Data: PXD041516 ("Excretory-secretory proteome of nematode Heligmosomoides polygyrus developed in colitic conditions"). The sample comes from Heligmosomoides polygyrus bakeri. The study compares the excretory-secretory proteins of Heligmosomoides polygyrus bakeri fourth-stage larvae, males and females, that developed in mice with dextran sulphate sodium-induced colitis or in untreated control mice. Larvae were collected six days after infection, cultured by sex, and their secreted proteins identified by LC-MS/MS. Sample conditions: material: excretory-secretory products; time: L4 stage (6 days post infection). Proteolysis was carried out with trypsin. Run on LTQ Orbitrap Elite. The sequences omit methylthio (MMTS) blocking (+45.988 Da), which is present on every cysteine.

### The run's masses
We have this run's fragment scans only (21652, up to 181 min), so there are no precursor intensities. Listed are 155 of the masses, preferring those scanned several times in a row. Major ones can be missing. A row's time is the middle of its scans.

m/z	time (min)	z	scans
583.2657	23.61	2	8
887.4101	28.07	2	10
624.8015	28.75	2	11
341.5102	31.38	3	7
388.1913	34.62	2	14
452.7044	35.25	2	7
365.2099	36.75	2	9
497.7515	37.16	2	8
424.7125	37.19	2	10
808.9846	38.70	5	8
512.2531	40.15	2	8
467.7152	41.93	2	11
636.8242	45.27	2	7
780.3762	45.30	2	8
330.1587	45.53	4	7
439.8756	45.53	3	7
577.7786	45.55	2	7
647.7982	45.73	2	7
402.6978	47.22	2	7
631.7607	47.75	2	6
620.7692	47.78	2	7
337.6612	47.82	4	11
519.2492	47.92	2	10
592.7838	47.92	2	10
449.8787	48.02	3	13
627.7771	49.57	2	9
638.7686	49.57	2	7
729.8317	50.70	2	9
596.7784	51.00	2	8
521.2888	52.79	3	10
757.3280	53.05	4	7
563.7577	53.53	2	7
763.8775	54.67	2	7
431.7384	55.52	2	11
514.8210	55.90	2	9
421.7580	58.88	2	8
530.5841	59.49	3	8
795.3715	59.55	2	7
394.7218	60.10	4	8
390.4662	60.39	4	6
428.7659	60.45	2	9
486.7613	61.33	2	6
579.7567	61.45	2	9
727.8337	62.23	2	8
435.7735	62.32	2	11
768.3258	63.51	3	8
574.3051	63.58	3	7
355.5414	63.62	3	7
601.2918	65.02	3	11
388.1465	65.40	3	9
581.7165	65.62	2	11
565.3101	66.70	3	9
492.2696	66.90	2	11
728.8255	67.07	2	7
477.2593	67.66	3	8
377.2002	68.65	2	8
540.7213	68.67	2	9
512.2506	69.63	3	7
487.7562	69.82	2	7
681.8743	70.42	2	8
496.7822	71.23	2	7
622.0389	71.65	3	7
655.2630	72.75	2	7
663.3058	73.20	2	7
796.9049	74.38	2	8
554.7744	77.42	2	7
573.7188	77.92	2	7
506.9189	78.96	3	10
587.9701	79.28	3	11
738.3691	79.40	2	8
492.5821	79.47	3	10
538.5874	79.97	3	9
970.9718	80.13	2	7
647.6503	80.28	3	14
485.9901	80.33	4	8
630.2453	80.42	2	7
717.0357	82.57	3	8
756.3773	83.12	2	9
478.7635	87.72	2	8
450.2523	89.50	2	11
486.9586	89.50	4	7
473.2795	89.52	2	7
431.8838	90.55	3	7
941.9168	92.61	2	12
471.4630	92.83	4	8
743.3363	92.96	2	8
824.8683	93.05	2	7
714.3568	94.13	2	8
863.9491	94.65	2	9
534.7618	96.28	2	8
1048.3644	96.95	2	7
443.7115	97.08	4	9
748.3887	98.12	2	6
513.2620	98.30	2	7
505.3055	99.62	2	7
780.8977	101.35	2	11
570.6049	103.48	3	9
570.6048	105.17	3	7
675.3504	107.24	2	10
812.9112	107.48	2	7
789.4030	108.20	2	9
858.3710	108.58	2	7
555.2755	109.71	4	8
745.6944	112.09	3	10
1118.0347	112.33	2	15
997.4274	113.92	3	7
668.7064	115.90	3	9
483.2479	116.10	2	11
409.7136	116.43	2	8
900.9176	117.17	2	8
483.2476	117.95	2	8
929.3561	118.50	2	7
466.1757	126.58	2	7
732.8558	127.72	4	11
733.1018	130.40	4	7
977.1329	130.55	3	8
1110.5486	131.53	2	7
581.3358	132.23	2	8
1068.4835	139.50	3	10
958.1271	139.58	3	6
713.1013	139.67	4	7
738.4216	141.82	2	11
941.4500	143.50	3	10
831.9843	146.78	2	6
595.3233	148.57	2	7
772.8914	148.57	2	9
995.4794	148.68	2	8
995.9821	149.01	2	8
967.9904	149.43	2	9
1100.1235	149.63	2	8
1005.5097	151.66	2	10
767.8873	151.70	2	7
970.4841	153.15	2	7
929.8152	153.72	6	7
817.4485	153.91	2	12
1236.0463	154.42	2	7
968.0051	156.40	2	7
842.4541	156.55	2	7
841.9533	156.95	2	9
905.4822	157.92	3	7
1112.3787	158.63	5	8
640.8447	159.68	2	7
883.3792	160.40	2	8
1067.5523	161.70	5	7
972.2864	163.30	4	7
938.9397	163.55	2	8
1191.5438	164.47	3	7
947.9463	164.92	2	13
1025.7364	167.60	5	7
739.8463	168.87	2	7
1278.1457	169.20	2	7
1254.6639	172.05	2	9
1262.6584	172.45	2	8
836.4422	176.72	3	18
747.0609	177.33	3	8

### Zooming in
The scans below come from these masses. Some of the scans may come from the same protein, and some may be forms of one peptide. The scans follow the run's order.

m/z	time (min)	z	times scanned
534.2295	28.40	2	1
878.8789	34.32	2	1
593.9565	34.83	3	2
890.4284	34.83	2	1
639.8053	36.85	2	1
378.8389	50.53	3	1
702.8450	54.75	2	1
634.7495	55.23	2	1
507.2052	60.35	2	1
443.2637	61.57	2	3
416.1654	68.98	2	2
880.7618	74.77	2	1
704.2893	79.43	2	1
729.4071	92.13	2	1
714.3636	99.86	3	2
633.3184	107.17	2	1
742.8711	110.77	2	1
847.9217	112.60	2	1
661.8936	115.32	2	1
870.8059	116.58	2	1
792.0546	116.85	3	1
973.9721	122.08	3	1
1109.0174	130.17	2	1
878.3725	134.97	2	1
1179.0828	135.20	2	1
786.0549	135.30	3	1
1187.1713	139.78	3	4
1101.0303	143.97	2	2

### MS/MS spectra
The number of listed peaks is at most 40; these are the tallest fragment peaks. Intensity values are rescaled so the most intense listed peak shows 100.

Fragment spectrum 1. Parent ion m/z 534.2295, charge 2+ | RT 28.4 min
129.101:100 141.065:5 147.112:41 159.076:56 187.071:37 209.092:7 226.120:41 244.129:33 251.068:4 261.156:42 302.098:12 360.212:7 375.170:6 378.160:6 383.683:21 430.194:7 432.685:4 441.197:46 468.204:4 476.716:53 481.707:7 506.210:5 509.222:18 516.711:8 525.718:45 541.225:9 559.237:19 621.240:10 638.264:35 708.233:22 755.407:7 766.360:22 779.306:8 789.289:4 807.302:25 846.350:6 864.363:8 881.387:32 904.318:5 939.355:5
Matched peaks: 147.112 is y1, 261.156 is y2, 509.222 is y4, 638.264 is y5, 766.360 is y6, 383.683 is y6(2+), 881.387 is y7, 441.197 is y7(2+), 476.716 is y8(2+), 187.071 is b2, 302.098 is b3, 430.194 is b4, 559.237 is b5, 708.233 is b6, 807.302 is b7, 129.101 is y1-H2O, 244.129 is y2-NH3, 621.240 is y5-NH3, 375.170 is y6-NH3(2+), 864.363 is y7-NH3, 432.685 is y7-NH3(2+), 468.204 is y8-NH3(2+), 541.225 is b5-H2O, 789.289 is b7-H2O, 904.318 is b8-NH3, 159.076 is a2, 779.306 is a7, 525.718 is precursor-NH3(2+), 506.210 is internal KECV
Peptide call: DADKECVNK [near certain]
Protein: DB domain-containing protein (HPBE_LOCUS10981, A0A183FSN8)

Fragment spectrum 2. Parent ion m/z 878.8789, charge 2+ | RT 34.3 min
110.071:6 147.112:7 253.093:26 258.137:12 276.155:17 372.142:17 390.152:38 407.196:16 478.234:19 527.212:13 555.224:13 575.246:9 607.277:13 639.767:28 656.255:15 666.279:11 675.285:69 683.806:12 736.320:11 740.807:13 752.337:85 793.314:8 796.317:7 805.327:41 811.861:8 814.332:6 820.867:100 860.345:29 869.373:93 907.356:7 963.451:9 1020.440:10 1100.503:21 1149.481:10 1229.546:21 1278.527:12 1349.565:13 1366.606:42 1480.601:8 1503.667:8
Matched peaks: nothing assigned
Peptide call: unknown
Several fragments fit a peptide of similar m/z: DHHHEHNIEEAMEK (2+, m/z 878.38): 147.112 is y1, 253.093 is b2, 276.155 is y2, 390.152 is b3, 407.196 is y3, 478.234 is y4, 527.212 is b4, 607.277 is y5, 656.255 is b5, 736.320 is y6, 793.314 is b6, 907.356 is b7, 963.451 is y8, 1020.440 is b8, 1100.503 is y9, 1149.481 is b9, 1229.546 is y10, 1278.527 is b10, 1349.565 is b11, 1366.606 is y11, 1480.601 is b12, 1503.667 is y12

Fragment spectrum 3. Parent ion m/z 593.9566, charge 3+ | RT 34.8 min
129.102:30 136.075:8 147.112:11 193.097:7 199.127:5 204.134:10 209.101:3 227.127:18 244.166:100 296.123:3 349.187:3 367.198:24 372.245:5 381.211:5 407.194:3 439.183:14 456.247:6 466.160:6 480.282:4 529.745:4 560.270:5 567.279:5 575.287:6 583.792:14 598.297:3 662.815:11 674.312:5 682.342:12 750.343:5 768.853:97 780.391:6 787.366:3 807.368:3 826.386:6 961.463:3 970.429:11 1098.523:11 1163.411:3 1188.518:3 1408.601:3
Matched peaks: 147.112 is y1, 244.166 is y2, 456.247 is y4, 682.342 is y6, 826.386 is y15(2+), 349.187 is b3, 750.343 is b7, 807.368 is b8, 970.429 is b9, 1098.523 is b10, 598.297 is b11(2+), 662.815 is b12(2+), 768.853 is b14(2+), 129.102 is y1-H2O, 567.279 is y5-H2O, 439.183 is internal PEPD, 136.075 is imm(Y)
Peptide call: KGYSNAEGYKPEPDPK [near certain]
Protein: Kringle domain-containing protein (HPBE_LOCUS12192, A0A183FV87)

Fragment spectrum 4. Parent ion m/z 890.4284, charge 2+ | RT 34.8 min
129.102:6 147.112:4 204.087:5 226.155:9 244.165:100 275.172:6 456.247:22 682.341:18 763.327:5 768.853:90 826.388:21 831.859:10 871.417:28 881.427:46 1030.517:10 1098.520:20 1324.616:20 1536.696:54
The same neutral mass as scan 3, at another charge and at about the same time. Shared peaks include that scan's b10, b14(2+), y1, y2, y4, y6 and y15(2+).
Matched peaks: 147.112 is y1, 244.165 is y2, 456.247 is y4, 682.341 is y6, 1030.517 is y9, 826.388 is y15(2+), 1098.520 is b10, 1324.616 is b12, 1536.696 is b14, 768.853 is b14(2+), 129.102 is y1-H2O, 226.155 is y2-H2O, 881.427 is precursor-H2O(2+)
Peptide call: KGYSNAEGYKPEPDPK [very likely]
Protein: Kringle domain-containing protein (HPBE_LOCUS12192, A0A183FV87)

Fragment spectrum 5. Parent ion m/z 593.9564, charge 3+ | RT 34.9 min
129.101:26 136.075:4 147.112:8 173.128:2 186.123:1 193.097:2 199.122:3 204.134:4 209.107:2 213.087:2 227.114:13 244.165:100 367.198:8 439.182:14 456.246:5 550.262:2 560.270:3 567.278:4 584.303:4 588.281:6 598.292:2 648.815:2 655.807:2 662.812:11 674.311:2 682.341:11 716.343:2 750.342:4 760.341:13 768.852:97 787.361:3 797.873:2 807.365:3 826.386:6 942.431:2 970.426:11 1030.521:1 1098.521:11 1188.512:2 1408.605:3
The same precursor as scan 3 and at about the same time. Recurring here: scan 3's b11(2+), b12(2+), b14(2+), y1, y2, y4, y6 and y15(2+).
Matched peaks: 147.112 is y1, 244.165 is y2, 456.246 is y4, 682.341 is y6, 1030.521 is y9, 716.343 is y13(2+), 797.873 is y14(2+), 826.386 is y15(2+), 186.123 is b2, 550.262 is b5, 750.342 is b7, 807.365 is b8, 970.426 is b9, 1098.521 is b10, 598.292 is b11(2+), 662.812 is b12(2+), 768.852 is b14(2+), 129.101 is y1-H2O, 567.278 is y5-H2O, 760.341 is b14-NH3(2+), 942.431 is a9, 588.281 is precursor-NH3(3+), 213.087 is internal PD, 439.182 is internal PEPD, 136.075 is imm(Y)
Peptide call: KGYSNAEGYKPEPDPK [near certain]
Protein: Kringle domain-containing protein (HPBE_LOCUS12192, A0A183FV87)

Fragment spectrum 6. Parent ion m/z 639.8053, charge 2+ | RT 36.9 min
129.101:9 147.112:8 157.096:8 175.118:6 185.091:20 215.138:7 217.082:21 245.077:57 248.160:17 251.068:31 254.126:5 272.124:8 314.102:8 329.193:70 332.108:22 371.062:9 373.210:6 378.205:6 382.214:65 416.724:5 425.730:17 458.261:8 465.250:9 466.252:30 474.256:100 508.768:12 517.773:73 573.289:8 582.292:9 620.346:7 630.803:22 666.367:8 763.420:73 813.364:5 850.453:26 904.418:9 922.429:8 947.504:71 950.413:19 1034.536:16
Matched peaks: 175.118 is y1, 329.193 is y3, 466.252 is y4, 666.367 is y6, 763.420 is y7, 382.214 is y7(2+), 850.453 is y8, 425.730 is y8(2+), 947.504 is y9, 474.256 is y9(2+), 1034.536 is y10, 517.773 is y10(2+), 582.292 is y11(2+), 245.077 is b2, 332.108 is b3, 813.364 is b8, 950.413 is b9, 373.210 is y7-H2O(2+), 416.724 is y8-H2O(2+), 465.250 is y9-H2O(2+), 508.768 is y10-H2O(2+), 573.289 is y11-H2O(2+), 314.102 is b3-H2O, 217.082 is a2, 922.429 is a9, 630.803 is precursor-H2O(2+), 157.096 is internal SP-CO, 185.091 is internal SP, 272.124 is internal SPS
Peptide call: DESPSPSLHPGR [near certain]
Protein: Calcium binding EGF domain protein (HPBE_LOCUS5307, A0A183FFJ6)

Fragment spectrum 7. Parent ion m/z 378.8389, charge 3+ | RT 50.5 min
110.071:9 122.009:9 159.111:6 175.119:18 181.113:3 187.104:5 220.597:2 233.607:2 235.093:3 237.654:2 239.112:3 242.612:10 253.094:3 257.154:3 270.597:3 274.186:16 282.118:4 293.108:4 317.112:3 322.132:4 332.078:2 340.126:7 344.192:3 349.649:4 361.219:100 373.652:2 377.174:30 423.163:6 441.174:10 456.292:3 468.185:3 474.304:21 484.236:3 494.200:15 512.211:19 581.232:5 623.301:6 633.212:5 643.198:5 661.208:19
Matched peaks: 175.119 is y1, 274.186 is y2, 361.219 is y3, 181.113 is y3(2+), 474.304 is y4, 237.654 is y4(2+), 623.301 is y5, 340.126 is b3, 441.174 is b4, 512.211 is b5, 661.208 is b6, 344.192 is y3-NH3, 456.292 is y4-H2O, 423.163 is b4-H2O, 494.200 is b5-H2O, 643.198 is b6-H2O, 633.212 is a6, 239.112 is internal HT, 253.094 is internal DH, 110.071 is imm(H)
Peptide call: SDHTACLSVR [near certain]
Protein: EGF-like domain-containing protein (HPBE_LOCUS13416, A0A183FXV5)

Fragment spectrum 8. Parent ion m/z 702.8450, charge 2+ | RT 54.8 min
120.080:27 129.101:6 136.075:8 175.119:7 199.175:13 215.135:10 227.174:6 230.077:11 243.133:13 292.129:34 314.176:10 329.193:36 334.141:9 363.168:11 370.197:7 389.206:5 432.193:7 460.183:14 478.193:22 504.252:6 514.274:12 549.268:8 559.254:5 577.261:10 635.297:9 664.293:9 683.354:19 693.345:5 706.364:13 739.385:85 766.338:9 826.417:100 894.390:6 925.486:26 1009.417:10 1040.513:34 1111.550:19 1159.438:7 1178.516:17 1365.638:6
Matched peaks: 175.119 is y1, 329.193 is y3, 514.274 is y5, 739.385 is y7, 370.197 is y7(2+), 826.417 is y8, 925.486 is y9, 1040.513 is y10, 1111.550 is y11, 292.129 is b3, 363.168 is b4, 478.193 is b5, 577.261 is b6, 664.293 is b7, 460.183 is b5-H2O, 559.254 is b6-H2O, 549.268 is a6, 334.141 is internal FAD, 120.080 is imm(F)
Peptide call: SGFADVSPQGQPGR via the M+2 peak [near certain]
Protein: Calcium binding EGF domain protein (HPBE_LOCUS5307, A0A183FFJ6)

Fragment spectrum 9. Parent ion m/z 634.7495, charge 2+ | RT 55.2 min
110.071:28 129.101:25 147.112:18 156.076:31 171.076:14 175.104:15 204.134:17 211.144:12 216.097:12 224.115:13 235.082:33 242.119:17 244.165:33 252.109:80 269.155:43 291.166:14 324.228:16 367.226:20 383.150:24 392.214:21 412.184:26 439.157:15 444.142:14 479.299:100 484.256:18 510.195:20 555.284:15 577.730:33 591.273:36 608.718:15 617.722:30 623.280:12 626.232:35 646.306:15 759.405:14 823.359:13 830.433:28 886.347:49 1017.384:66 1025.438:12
Matched peaks: 147.112 is y1, 204.134 is y2, 291.166 is y3, 392.214 is y4, 886.347 is y8, 1017.384 is y9, 577.730 is y10(2+), 252.109 is b2, 383.150 is b3, 129.101 is y1-H2O, 235.082 is b2-NH3, 224.115 is a2, 626.232 is precursor-NH3(2+), 110.071 is imm(H)
Peptide call: NHMCMVDTSGK [near certain]
Protein: EGF-like domain-containing protein (HPBE_LOCUS13416, A0A183FXV5)

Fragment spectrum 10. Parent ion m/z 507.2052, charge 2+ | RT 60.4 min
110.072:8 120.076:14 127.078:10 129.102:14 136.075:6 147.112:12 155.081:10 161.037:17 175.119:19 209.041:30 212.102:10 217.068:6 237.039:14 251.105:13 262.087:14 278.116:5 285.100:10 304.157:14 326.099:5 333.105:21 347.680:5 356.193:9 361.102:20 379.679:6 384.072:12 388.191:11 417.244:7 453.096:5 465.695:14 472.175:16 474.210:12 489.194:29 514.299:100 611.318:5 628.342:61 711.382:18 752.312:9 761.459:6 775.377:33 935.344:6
Matched peaks: 175.119 is y1, 304.157 is y2, 417.244 is y3, 514.299 is y4, 628.342 is y5, 775.377 is y6, 388.191 is y6(2+), 237.039 is b2, 384.072 is b3, 611.318 is y5-NH3, 711.382 is y6-CH4SO, 356.193 is y6-CH4SO(2+), 379.679 is y6-NH3(2+), 209.041 is a2, 474.210 is precursor-CH4SO(2+), 212.102 is internal NP, 262.087 is internal M(+15.99)N
Peptide call: SCM(+15.99)NPLER via the M+2 peak [very likely]
Protein: EGF-like domain-containing protein (HPBE_LOCUS13416, A0A183FXV5)

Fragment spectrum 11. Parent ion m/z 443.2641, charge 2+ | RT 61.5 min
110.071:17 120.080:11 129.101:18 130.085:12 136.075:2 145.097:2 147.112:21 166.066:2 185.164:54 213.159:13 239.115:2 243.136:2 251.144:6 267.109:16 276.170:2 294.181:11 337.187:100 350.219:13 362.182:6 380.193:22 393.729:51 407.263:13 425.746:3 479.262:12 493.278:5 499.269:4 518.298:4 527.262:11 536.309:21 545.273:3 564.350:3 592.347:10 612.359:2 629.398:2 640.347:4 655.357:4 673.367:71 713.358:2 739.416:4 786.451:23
Matched peaks: 147.112 is y1, 294.181 is y2, 407.263 is y3, 536.309 is y4, 673.367 is y5, 337.187 is y5(2+), 786.451 is y6, 393.729 is y6(2+), 213.159 is b2, 350.219 is b3, 479.262 is b4, 592.347 is b5, 739.416 is b6, 129.101 is y1-H2O, 130.085 is y1-NH3, 276.170 is y2-H2O, 518.298 is y4-H2O, 655.357 is y5-H2O, 185.164 is a2, 564.350 is a5, 239.115 is internal HE-CO, 243.136 is internal EL, 267.109 is internal HE, 362.182 is internal LHE-H2O, 380.193 is internal LHE, 493.278 is internal LHEL, 527.262 is internal HELF, 110.071 is imm(H), 120.080 is imm(F)
Peptide call: VLHELFK [near certain]
Protein: Saposin B-type domain-containing protein (HPBE_LOCUS24235, A0A183GNG6)

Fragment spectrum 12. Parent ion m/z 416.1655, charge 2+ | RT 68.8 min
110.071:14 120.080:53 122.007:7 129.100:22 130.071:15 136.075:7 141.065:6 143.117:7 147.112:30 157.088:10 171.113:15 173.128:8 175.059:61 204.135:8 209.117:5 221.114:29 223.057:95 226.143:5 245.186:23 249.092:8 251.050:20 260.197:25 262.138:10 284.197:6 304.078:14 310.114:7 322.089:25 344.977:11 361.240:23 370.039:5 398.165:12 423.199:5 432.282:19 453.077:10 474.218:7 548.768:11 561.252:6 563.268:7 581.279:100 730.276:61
Matched peaks: 147.112 is y1, 260.197 is y2, 361.240 is y3, 432.282 is y4, 581.279 is y5, 730.276 is y6, 251.050 is b2, 563.268 is y5-H2O, 453.077 is b4-H2O, 223.057 is a2, 304.078 is internal CAT-H2O, 322.089 is internal CAT, 370.039 is internal CCA
Peptide call: TCCATLK [near certain]
Protein: DB domain-containing protein (HPBE_LOCUS10981, A0A183FSN8)

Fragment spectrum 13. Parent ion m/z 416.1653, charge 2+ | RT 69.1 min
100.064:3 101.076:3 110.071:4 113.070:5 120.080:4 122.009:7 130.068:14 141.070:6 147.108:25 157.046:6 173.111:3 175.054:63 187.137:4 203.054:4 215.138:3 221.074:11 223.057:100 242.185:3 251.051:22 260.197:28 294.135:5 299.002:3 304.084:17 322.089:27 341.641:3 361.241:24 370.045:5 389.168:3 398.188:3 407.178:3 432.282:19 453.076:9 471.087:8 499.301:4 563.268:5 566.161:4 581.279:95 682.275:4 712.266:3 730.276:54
Same precursor as scan 12 and at about the same time. Recurring here: scan 12's b2, y2, y3, y4, y5 and y6.
Matched peaks: 260.197 is y2, 361.241 is y3, 432.282 is y4, 581.279 is y5, 730.276 is y6, 251.051 is b2, 471.087 is b4, 242.185 is y2-H2O, 563.268 is y5-H2O, 712.266 is y6-H2O, 453.076 is b4-H2O, 223.057 is a2, 215.138 is internal TL, 299.002 is internal CC, 322.089 is internal CAT
Peptide call: TCCATLK [near certain]
Protein: DB domain-containing protein (HPBE_LOCUS10981, A0A183FSN8)

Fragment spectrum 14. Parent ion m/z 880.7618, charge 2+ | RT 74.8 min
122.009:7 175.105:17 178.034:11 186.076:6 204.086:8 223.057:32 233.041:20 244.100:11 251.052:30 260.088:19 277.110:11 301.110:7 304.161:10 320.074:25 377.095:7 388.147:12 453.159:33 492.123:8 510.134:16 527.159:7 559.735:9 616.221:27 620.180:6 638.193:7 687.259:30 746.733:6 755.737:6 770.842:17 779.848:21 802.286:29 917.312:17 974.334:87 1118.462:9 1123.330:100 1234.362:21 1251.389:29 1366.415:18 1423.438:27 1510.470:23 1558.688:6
Matched peaks: 304.161 is y2, 453.159 is y3, 616.221 is y4, 687.259 is y5, 802.286 is y6, 917.312 is y7, 974.334 is y8, 1123.330 is y9, 1251.389 is y10, 1366.415 is y11, 1423.438 is y12, 1510.470 is y13, 755.737 is y13(2+), 251.052 is b2, 510.134 is b5, 638.193 is b6, 1234.362 is y10-NH3, 746.733 is y13-H2O(2+), 233.041 is b2-H2O, 320.074 is b3-H2O, 377.095 is b4-H2O, 492.123 is b5-H2O, 620.180 is b6-H2O, 122.009 is a1, 223.057 is a2, 260.088 is internal SGD, 388.147 is internal SGDQ
Peptide call: CTSGDQCGDDAYCER [near certain]
Protein: EGF-like domain-containing protein (HPBE_LOCUS13416, A0A183FXV5)

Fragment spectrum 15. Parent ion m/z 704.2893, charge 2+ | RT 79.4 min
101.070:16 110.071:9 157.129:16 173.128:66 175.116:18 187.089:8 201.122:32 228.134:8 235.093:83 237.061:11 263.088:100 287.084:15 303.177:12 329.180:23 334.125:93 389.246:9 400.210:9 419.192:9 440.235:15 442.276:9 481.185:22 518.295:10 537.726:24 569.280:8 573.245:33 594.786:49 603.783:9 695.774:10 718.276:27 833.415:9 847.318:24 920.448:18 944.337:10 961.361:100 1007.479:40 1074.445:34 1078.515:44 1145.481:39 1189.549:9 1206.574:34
Matched peaks: 175.116 is y1, 303.177 is y2, 440.235 is y3, 569.280 is y4, 718.276 is y5, 847.318 is y6, 961.361 is y7, 481.185 is y7(2+), 1074.445 is y8, 537.726 is y8(2+), 1145.481 is y9, 573.245 is y9(2+), 263.088 is b2, 334.125 is b3, 944.337 is y7-NH3, 235.093 is a2, 695.774 is precursor-NH3(2+), 228.134 is internal IN, 101.070 is imm(Q), 110.071 is imm(H)
Peptide call: CLAINECEHQR [very likely]
Protein: Calcium binding EGF domain protein (HPBE_LOCUS5307, A0A183FFJ6)

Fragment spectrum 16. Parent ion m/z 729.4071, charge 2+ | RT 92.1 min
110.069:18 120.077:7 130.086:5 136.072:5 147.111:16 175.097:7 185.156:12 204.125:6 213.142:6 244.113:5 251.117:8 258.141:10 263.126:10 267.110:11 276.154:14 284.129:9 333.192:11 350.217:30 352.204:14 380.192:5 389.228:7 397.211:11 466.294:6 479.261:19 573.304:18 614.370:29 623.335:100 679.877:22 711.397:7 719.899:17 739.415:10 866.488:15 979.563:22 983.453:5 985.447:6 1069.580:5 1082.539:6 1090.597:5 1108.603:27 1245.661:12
Matched peaks: 147.111 is y1, 276.154 is y2, 866.488 is y6, 979.563 is y7, 1108.603 is y8, 1245.661 is y9, 623.335 is y9(2+), 679.877 is y10(2+), 350.217 is b3, 479.261 is b4, 739.415 is b6, 1069.580 is b8, 130.086 is y1-NH3, 258.141 is y2-H2O, 573.304 is y4-H2O, 1090.597 is y8-H2O, 267.110 is internal HE, 380.192 is internal LHE, 110.069 is imm(H)
Peptide call: VLHELFKW(+15.99)IEK [toss-up]
Protein: Saposin B-type domain-containing protein (HPBE_LOCUS24235, A0A183GNG6), if the peptide is right

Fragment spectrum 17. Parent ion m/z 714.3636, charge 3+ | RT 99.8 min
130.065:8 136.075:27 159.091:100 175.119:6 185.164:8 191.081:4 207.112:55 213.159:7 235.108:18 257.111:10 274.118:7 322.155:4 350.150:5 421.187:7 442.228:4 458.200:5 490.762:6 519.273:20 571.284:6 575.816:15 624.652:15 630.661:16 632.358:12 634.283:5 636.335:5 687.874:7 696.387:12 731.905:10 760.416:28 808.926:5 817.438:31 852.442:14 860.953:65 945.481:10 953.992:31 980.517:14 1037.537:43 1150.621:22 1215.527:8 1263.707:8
Matched peaks: 175.119 is y1, 980.517 is y8, 490.762 is y8(2+), 1037.537 is y9, 519.273 is y9(2+), 1150.621 is y10, 575.816 is y10(2+), 1263.707 is y11, 632.358 is y11(2+), 696.387 is y12(2+), 731.905 is y13(2+), 760.416 is y14(2+), 817.438 is y15(2+), 860.953 is y16(2+), 953.992 is y17(2+), 636.335 is y17(3+), 235.108 is b2, 421.187 is b3, 687.874 is y12-NH3(2+), 808.926 is y15-NH3(2+), 852.442 is y16-NH3(2+), 945.481 is y17-NH3(2+), 207.112 is a2, 274.118 is internal WS, 322.155 is internal YW-CO, 350.150 is internal YW, 136.075 is imm(Y), 159.091 is imm(W)
Peptide call: AYWSNGAQIIGPHDTEIIR [near certain]
Protein: PGM_PMM_I domain-containing protein (HPBE_LOCUS8472, A0A183FM79)

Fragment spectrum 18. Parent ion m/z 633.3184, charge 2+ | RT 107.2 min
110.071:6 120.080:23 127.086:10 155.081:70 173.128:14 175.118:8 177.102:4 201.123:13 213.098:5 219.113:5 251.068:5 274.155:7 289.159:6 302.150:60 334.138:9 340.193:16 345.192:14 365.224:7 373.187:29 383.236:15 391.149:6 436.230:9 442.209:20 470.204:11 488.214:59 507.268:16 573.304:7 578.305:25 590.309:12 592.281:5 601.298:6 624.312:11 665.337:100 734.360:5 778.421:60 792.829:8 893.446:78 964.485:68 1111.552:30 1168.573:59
Matched peaks: 175.118 is y1, 289.159 is y2, 436.230 is y3, 507.268 is y4, 578.305 is y5, 665.337 is y6, 778.421 is y7, 893.446 is y8, 964.485 is y9, 1111.552 is y10, 1168.573 is y11, 155.081 is b2, 302.150 is b3, 373.187 is b4, 488.214 is b5, 601.298 is b6, 470.204 is b5-H2O, 127.086 is a2, 274.155 is a3, 345.192 is a4, 573.304 is a6, 624.312 is precursor-H2O(2+), 173.128 is internal IS-CO, 201.123 is internal IS, 219.113 is internal FA, 334.138 is internal FAD, 120.080 is imm(F)
Peptide call: PGFADISAAFNR [near certain]
Protein: Calcium binding EGF domain protein (HPBE_LOCUS5307, A0A183FFJ6)

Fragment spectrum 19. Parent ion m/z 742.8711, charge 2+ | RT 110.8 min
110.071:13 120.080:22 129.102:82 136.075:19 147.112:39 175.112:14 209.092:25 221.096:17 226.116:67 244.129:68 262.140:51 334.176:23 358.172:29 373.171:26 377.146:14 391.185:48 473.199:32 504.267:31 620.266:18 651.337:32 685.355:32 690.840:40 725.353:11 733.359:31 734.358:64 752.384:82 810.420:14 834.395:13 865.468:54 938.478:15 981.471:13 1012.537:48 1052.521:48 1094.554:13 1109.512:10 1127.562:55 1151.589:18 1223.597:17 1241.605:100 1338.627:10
Matched peaks: 147.112 is y1, 262.140 is y2, 391.185 is y3, 504.267 is y4, 651.337 is y5, 752.384 is y6, 865.468 is y7, 1012.537 is y8, 1127.562 is y9, 1241.605 is y10, 685.355 is y11(2+), 244.129 is b2, 358.172 is b3, 473.199 is b4, 620.266 is b5, 733.359 is b6, 834.395 is b7, 981.471 is b8, 1094.554 is b9, 1223.597 is b10, 1338.627 is b11, 129.102 is y1-H2O, 373.171 is y3-H2O, 226.116 is b2-H2O, 734.358 is precursor-NH3(2+), 377.146 is internal NDF, 120.080 is imm(F)
Peptide call: DKNDFITFIEDK [very likely]
Protein: Thioredoxin domain-containing protein (HPBE_LOCUS12334, A0A183FVI4)

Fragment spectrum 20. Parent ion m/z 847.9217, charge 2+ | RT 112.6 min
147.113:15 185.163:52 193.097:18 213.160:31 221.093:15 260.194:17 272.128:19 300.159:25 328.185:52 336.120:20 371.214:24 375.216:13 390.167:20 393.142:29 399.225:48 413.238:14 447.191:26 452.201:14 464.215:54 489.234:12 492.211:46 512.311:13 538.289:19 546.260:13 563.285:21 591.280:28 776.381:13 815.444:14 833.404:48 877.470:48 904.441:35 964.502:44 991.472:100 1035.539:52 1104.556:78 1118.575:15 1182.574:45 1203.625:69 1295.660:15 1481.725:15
Matched peaks: 147.113 is y1, 452.201 is y4, 776.381 is y8, 833.404 is y9, 904.441 is y10, 991.472 is y11, 1104.556 is y12, 1203.625 is y13, 221.093 is b2, 336.120 is b3, 393.142 is b4, 492.211 is b5, 591.280 is b6, 193.097 is a2, 464.215 is a5, 563.285 is a6
Peptide call: GYDGVVISAGGGPLGCVK [very likely]
Protein: Col_cuticle_N domain-containing protein (HPBE_LOCUS8347, A0A183FLZ1)
Probably mixed in: LVDALM(+15.99)ASPLEYDLK (2+, m/z 847.44): 213.160 is b2, 328.185 is b3, 399.225 is b4, 512.311 is b5, 538.289 is y4, 877.470 is y7, 964.502 is y8, 1035.539 is y9, 1182.574 is y10, 1295.660 is y11, 1481.725 is y13

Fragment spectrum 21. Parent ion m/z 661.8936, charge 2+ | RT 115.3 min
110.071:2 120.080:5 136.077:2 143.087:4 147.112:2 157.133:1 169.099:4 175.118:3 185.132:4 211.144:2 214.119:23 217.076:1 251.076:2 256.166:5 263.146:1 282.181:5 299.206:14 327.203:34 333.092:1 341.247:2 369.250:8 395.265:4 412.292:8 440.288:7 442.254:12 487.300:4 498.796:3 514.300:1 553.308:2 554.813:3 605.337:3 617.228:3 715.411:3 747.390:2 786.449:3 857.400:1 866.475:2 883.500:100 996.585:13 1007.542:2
Matched peaks: 175.118 is y1, 487.300 is y4, 715.411 is y6, 786.449 is y7, 883.500 is y8, 442.254 is y8(2+), 996.585 is y9, 498.796 is y9(2+), 214.119 is b3, 327.203 is b4, 440.288 is b5, 866.475 is y8-NH3, 299.206 is a4, 412.292 is a5, 169.099 is internal PA, 211.144 is internal LP, 256.166 is internal AAL, 282.181 is internal LPA, 369.250 is internal AALL, 395.265 is internal ALLP
Peptide call: AAALLPALDLAQR [near certain]
Protein: NADH dehydrogenase [ubiquinone] flavoprotein 2, mitochondrial (HPBE_LOCUS19462, A0A3P8CA79)

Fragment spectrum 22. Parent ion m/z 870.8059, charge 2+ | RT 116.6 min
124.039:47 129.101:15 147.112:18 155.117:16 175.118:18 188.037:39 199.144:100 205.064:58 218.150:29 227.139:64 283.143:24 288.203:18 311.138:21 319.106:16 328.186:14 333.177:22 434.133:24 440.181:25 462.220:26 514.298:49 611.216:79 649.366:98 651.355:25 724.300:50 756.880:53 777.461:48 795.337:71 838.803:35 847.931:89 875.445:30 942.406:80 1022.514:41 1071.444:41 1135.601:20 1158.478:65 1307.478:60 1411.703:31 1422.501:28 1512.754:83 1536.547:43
Matched peaks: 147.112 is y1, 218.150 is y2, 333.177 is y3, 462.220 is y4, 611.216 is y5, 724.300 is y6, 795.337 is y7, 942.406 is y8, 1071.444 is y9, 1158.478 is y10, 1307.478 is y11, 1422.501 is y12, 1536.547 is y13, 205.064 is b2, 319.106 is b3, 434.133 is b4, 129.101 is y1-H2O, 838.803 is precursor-CH4SO(2+)
Peptide call: GM(+15.99)NDCSEFALCEDAK [near certain]
Protein: Calcium binding EGF domain protein (HPBE_LOCUS5307, A0A183FFJ6)

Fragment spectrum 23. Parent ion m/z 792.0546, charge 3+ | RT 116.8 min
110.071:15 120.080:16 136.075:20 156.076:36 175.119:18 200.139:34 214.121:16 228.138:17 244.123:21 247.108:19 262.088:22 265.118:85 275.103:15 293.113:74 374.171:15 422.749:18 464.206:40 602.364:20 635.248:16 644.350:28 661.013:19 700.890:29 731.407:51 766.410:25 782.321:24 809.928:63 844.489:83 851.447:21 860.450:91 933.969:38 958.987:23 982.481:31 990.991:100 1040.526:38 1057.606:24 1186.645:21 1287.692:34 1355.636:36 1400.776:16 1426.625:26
Matched peaks: 175.119 is y1, 602.364 is y5, 731.407 is y6, 844.489 is y7, 422.749 is y7(2+), 1057.606 is y9, 1186.645 is y10, 1287.692 is y11, 644.350 is y11(2+), 1400.776 is y12, 700.890 is y12(2+), 766.410 is y13(2+), 809.928 is y14(2+), 860.450 is y15(2+), 933.969 is y16(2+), 990.991 is y17(2+), 1040.526 is y18(2+), 293.113 is b2, 851.447 is y15-H2O(2+), 958.987 is y17-CH4SO(2+), 982.481 is y17-NH3(2+), 275.103 is b2-H2O, 374.171 is b3-H2O, 635.248 is b5-H2O, 265.118 is a2, 262.088 is internal NM(+15.99), 136.075 is imm(Y)
Peptide call: EYVNM(+15.99)TSMLTENVIEEAVKR via the M+2 peak [near certain]
Protein: Saposin B-type domain-containing protein (HPBE_LOCUS24235, A0A183GNG6)

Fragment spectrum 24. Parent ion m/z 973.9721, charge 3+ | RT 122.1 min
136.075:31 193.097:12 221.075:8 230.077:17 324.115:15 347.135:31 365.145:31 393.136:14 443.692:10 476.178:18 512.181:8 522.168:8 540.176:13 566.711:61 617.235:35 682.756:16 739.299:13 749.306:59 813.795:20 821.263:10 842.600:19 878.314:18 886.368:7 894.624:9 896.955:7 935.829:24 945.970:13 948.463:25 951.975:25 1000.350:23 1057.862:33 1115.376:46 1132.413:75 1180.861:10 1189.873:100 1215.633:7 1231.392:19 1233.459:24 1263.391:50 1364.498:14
Matched peaks: 324.115 is y2, 749.306 is y6, 886.368 is y7, 1132.413 is y9, 566.711 is y9(2+), 1233.459 is y10, 617.235 is y10(2+), 1364.498 is y11, 682.756 is y11(2+), 739.299 is y12(2+), 813.795 is y13(2+), 878.314 is y14(2+), 935.829 is y15(2+), 1000.350 is y16(2+), 1057.862 is y17(2+), 1115.376 is y18(2+), 1189.873 is y19(2+), 1263.391 is y20(2+), 896.955 is y21(3+), 230.077 is b3, 393.136 is b4, 540.176 is b5, 1180.861 is y19-H2O(2+), 1231.392 is y20-CH4SO(2+), 476.178 is b5-CH4SO, 522.168 is b5-H2O, 365.145 is a4, 512.181 is a5, 951.975 is precursor-CH4SO(3+), 136.075 is imm(Y)
Peptide call: GDGYM(+15.99)CDDEDECLMTPCHPQAECR via the M+2 peak [very likely]
Protein: EGF-like domain-containing protein (HPBE_LOCUS13416, A0A183FXV5)

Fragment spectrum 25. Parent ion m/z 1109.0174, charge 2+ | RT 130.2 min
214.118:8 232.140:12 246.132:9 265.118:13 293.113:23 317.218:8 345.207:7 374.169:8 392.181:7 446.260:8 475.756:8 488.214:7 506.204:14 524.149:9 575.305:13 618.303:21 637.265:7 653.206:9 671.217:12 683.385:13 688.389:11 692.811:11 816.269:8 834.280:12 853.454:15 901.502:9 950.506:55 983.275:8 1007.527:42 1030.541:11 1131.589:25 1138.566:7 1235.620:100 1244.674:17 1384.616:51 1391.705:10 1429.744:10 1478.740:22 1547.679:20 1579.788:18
Matched peaks: 317.218 is y3, 446.260 is y4, 575.305 is y5, 688.389 is y6, 901.502 is y8, 1030.541 is y9, 1131.589 is y10, 1244.674 is y11, 1391.705 is y12, 1478.740 is y13, 1579.788 is y14, 293.113 is b2, 392.181 is b3, 637.265 is b5, 374.169 is b3-H2O, 488.214 is b4-H2O, 265.118 is a2
Peptide call: EYVNMTSM(+15.99)LTENVIEEAVK via the M+1 peak [likely]; EYVN(+0.98)MTSM(+15.99)LTENVIEEAVK [long shot]
Protein: Saposin B-type domain-containing protein (HPBE_LOCUS24235, A0A183GNG6)

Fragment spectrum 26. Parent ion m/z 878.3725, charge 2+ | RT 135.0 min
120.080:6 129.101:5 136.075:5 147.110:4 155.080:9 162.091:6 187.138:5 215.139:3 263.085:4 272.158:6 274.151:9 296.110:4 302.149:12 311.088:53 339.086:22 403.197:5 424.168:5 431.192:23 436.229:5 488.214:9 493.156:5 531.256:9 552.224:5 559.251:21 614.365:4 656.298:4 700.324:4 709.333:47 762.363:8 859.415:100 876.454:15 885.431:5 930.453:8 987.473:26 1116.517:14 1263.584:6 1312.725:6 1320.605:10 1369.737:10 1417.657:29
Matched peaks: 296.110 is y2, 424.168 is y3, 552.224 is y4, 762.363 is y6, 859.415 is y7, 930.453 is y8, 987.473 is y9, 1116.517 is y10, 1263.584 is y11, 1320.605 is y12, 1417.657 is y13, 709.333 is y13(2+), 339.086 is b2, 493.156 is b4, 129.101 is y1-H2O, 700.324 is y13-H2O(2+), 311.088 is a2, 155.080 is internal PG, 302.149 is internal PGF, 431.192 is internal PGFE, 488.214 is internal PGFEG, 559.251 is internal PGFEGA, 120.080 is imm(F), 136.075 is imm(Y)
Peptide call: (+26.02)-CYPGFEGAPPLQQCK [very likely]
Protein: EGF-like domain-containing protein (HPBE_LOCUS13416, A0A183FXV5)

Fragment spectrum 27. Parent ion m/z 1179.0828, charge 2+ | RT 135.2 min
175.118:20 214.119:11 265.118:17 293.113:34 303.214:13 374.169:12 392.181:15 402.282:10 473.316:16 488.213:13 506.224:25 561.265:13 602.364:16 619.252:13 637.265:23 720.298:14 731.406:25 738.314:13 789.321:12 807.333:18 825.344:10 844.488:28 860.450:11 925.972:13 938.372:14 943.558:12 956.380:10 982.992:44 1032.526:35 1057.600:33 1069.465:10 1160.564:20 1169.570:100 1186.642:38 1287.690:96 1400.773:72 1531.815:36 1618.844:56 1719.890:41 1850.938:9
Matched peaks: 175.118 is y1, 303.214 is y2, 402.282 is y3, 473.316 is y4, 602.364 is y5, 731.406 is y6, 844.488 is y7, 943.558 is y8, 1057.600 is y9, 1186.642 is y10, 1287.690 is y11, 1400.773 is y12, 1531.815 is y13, 1618.844 is y14, 1719.890 is y15, 860.450 is y15(2+), 1850.938 is y16, 925.972 is y16(2+), 982.992 is y17(2+), 1032.526 is y18(2+), 293.113 is b2, 392.181 is b3, 506.224 is b4, 637.265 is b5, 738.314 is b6, 825.344 is b7, 956.380 is b8, 1069.465 is b9, 374.169 is b3-H2O, 488.213 is b4-H2O, 619.252 is b5-H2O, 720.298 is b6-H2O, 807.333 is b7-H2O, 938.372 is b8-H2O, 265.118 is a2, 1169.570 is precursor-H2O(2+), 214.119 is internal VN
Peptide call: EYVNMTSMLTENVIEEAVKR via the M+1 peak [near certain]
Protein: Saposin B-type domain-containing protein (HPBE_LOCUS24235, A0A183GNG6)

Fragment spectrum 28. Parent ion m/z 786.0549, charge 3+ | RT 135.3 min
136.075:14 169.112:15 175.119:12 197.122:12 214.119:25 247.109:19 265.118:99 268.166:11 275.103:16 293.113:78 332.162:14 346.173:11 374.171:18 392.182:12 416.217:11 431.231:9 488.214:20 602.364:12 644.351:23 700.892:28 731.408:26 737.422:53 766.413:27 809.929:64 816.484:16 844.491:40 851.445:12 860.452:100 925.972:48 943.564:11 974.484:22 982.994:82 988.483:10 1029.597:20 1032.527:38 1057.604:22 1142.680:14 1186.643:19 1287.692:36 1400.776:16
Matched peaks: 175.119 is y1, 602.364 is y5, 731.408 is y6, 844.491 is y7, 943.564 is y8, 1057.604 is y9, 1186.643 is y10, 1287.692 is y11, 644.351 is y11(2+), 1400.776 is y12, 700.892 is y12(2+), 766.413 is y13(2+), 809.929 is y14(2+), 860.452 is y15(2+), 925.972 is y16(2+), 982.994 is y17(2+), 1032.527 is y18(2+), 293.113 is b2, 392.182 is b3, 851.445 is y15-H2O(2+), 974.484 is y17-NH3(2+), 275.103 is b2-H2O, 374.171 is b3-H2O, 488.214 is b4-H2O, 265.118 is a2, 214.119 is internal VN, 332.162 is internal SML, 136.075 is imm(Y)
Peptide call: EYVNMTSMLTENVIEEAVKR [near certain]
Protein: Saposin B-type domain-containing protein (HPBE_LOCUS24235, A0A183GNG6)

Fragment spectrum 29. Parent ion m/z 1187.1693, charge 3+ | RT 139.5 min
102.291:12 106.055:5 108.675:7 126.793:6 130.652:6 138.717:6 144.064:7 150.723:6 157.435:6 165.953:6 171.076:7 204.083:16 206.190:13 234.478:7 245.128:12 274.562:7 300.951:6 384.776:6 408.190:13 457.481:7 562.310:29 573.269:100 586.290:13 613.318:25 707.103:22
Matched peaks: nothing assigned
Peptide call: unknown

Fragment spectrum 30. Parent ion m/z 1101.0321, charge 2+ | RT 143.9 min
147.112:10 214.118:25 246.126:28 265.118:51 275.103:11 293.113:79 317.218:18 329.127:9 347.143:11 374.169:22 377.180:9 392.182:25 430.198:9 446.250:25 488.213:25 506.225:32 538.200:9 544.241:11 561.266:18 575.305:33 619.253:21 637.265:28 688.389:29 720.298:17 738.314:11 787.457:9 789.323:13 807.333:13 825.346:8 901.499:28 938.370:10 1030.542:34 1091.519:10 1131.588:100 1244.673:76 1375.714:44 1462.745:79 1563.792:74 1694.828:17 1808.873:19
Matched peaks: 147.112 is y1, 317.218 is y3, 575.305 is y5, 688.389 is y6, 787.457 is y7, 901.499 is y8, 1030.542 is y9, 1131.588 is y10, 1244.673 is y11, 1375.714 is y12, 1462.745 is y13, 1563.792 is y14, 1694.828 is y15, 1808.873 is y16, 293.113 is b2, 392.182 is b3, 506.225 is b4, 637.265 is b5, 738.314 is b6, 825.346 is b7, 275.103 is b2-H2O, 374.169 is b3-H2O, 488.213 is b4-H2O, 619.253 is b5-H2O, 720.298 is b6-H2O, 807.333 is b7-H2O, 938.370 is b8-H2O, 265.118 is a2, 1091.519 is precursor-H2O(2+), 214.118 is internal VN, 377.180 is internal YVN
Peptide call: EYVNMTSMLTENVIEEAVK via the M+1 peak [near certain]
Protein: Saposin B-type domain-containing protein (HPBE_LOCUS24235, A0A183GNG6)

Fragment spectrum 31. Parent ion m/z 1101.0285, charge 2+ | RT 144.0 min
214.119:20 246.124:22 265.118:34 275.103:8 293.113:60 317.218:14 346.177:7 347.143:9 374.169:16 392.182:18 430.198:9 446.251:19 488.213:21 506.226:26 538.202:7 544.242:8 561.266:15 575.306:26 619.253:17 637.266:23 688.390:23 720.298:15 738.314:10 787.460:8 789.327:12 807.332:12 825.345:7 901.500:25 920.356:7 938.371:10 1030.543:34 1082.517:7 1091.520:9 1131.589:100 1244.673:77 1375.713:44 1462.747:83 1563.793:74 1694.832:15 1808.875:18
Matched peaks: 317.218 is y3, 575.306 is y5, 688.390 is y6, 787.460 is y7, 901.500 is y8, 1030.543 is y9, 1131.589 is y10, 1244.673 is y11, 1375.713 is y12, 1462.747 is y13, 1563.793 is y14, 1694.832 is y15, 1808.875 is y16, 293.113 is b2, 392.182 is b3, 506.226 is b4, 637.266 is b5, 738.314 is b6, 825.345 is b7, 275.103 is b2-H2O, 374.169 is b3-H2O, 488.213 is b4-H2O, 619.253 is b5-H2O, 720.298 is b6-H2O, 807.332 is b7-H2O, 938.371 is b8-H2O, 265.118 is a2, 1091.520 is precursor-H2O(2+), 214.119 is internal VN, 346.177 is internal MLT
Peptide call: EYVNMTSMLTENVIEEAVK via the M+1 peak [near certain]
Protein: Saposin B-type domain-containing protein (HPBE_LOCUS24235, A0A183GNG6)

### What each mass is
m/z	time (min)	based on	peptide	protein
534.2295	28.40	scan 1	DADKECVNK	DB domain-containing protein (A0A183FSN8)
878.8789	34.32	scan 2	no label	-
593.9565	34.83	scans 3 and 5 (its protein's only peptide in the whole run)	KGYSNAEGYKPEPDPK	Kringle domain-containing protein (A0A183FV87) (rests on one peptide)
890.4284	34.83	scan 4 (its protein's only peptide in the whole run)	KGYSNAEGYKPEPDPK	Kringle domain-containing protein (A0A183FV87) (rests on one peptide)
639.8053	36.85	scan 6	DESPSPSLHPGR	Calcium binding EGF domain protein (A0A183FFJ6)
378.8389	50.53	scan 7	SDHTACLSVR	EGF-like domain-containing protein (A0A183FXV5)
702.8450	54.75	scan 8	SGFADVSPQGQPGR via the M+2 peak	Calcium binding EGF domain protein (A0A183FFJ6)
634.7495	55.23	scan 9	NHMCMVDTSGK	EGF-like domain-containing protein (A0A183FXV5)
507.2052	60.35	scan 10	SCM(+15.99)NPLER via the M+2 peak	EGF-like domain-containing protein (A0A183FXV5)
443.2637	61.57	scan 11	VLHELFK	Saposin B-type domain-containing protein (A0A183GNG6)
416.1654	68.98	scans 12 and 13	TCCATLK	DB domain-containing protein (A0A183FSN8)
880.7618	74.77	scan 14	CTSGDQCGDDAYCER	EGF-like domain-containing protein (A0A183FXV5)
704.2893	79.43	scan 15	CLAINECEHQR	Calcium binding EGF domain protein (A0A183FFJ6)
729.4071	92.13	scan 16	VLHELFKW(+15.99)IEK (only a guess)	Saposin B-type domain-containing protein (A0A183GNG6), if the peptide is right
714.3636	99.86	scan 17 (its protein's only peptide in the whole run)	AYWSNGAQIIGPHDTEIIR	PGM_PMM_I domain-containing protein (A0A183FM79) (rests on one peptide)
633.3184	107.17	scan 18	PGFADISAAFNR	Calcium binding EGF domain protein (A0A183FFJ6)
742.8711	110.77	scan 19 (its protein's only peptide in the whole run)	DKNDFITFIEDK	Thioredoxin domain-containing protein (A0A183FVI4) (rests on one peptide)
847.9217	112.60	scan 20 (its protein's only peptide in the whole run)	GYDGVVISAGGGPLGCVK	Col_cuticle_N domain-containing protein (A0A183FLZ1) (rests on one peptide)
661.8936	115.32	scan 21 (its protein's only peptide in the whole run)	AAALLPALDLAQR	NADH dehydrogenase [ubiquinone] flavoprotein 2, mitochondrial (A0A3P8CA79) (rests on one peptide)
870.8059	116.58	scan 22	GM(+15.99)NDCSEFALCEDAK	Calcium binding EGF domain protein (A0A183FFJ6)
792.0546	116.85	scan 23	EYVNM(+15.99)TSMLTENVIEEAVKR via the M+2 peak	Saposin B-type domain-containing protein (A0A183GNG6)
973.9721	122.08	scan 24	GDGYM(+15.99)CDDEDECLMTPCHPQAECR via the M+2 peak	EGF-like domain-containing protein (A0A183FXV5)
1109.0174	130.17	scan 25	EYVNMTSM(+15.99)LTENVIEEAVK via the M+1 peak (uncertain)	Saposin B-type domain-containing protein (A0A183GNG6)
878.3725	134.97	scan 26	(+26.02)-CYPGFEGAPPLQQCK	EGF-like domain-containing protein (A0A183FXV5)
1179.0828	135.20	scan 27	EYVNMTSMLTENVIEEAVKR via the M+1 peak	Saposin B-type domain-containing protein (A0A183GNG6)
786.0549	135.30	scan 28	EYVNMTSMLTENVIEEAVKR	Saposin B-type domain-containing protein (A0A183GNG6)
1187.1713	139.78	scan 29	no label	-
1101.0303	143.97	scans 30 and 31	EYVNMTSMLTENVIEEAVK via the M+1 peak	Saposin B-type domain-containing protein (A0A183GNG6)

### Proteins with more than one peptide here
- Scans 1, 12 and 13: 2 peptides of DB domain-containing protein (HPBE_LOCUS10981, A0A183FSN8). These scans cover residues 27-42 of its 144 residues.
- Scans 6, 8, 15, 18 and 22: 5 peptides of Calcium binding EGF domain protein (HPBE_LOCUS5307, A0A183FFJ6). These scans cover residues 76-87, 139-149, 190-203, 241-252 and 269-283 of its 408 residues.
- Scans 7, 9, 10, 14, 24 and 26: 6 peptides of EGF-like domain-containing protein (HPBE_LOCUS13416, A0A183FXV5). These scans cover residues 12-26, 33-47, 119-129, 183-206, 227-234 and 246-255 of its 525 residues.
- Scans 11, 23, 25, 27, 28, 30 and 31: 3 peptides of Saposin B-type domain-containing protein (HPBE_LOCUS24235, A0A183GNG6). These scans cover residues 40-59 and 81-87 of its 127 residues. Scan 16 may belong here too.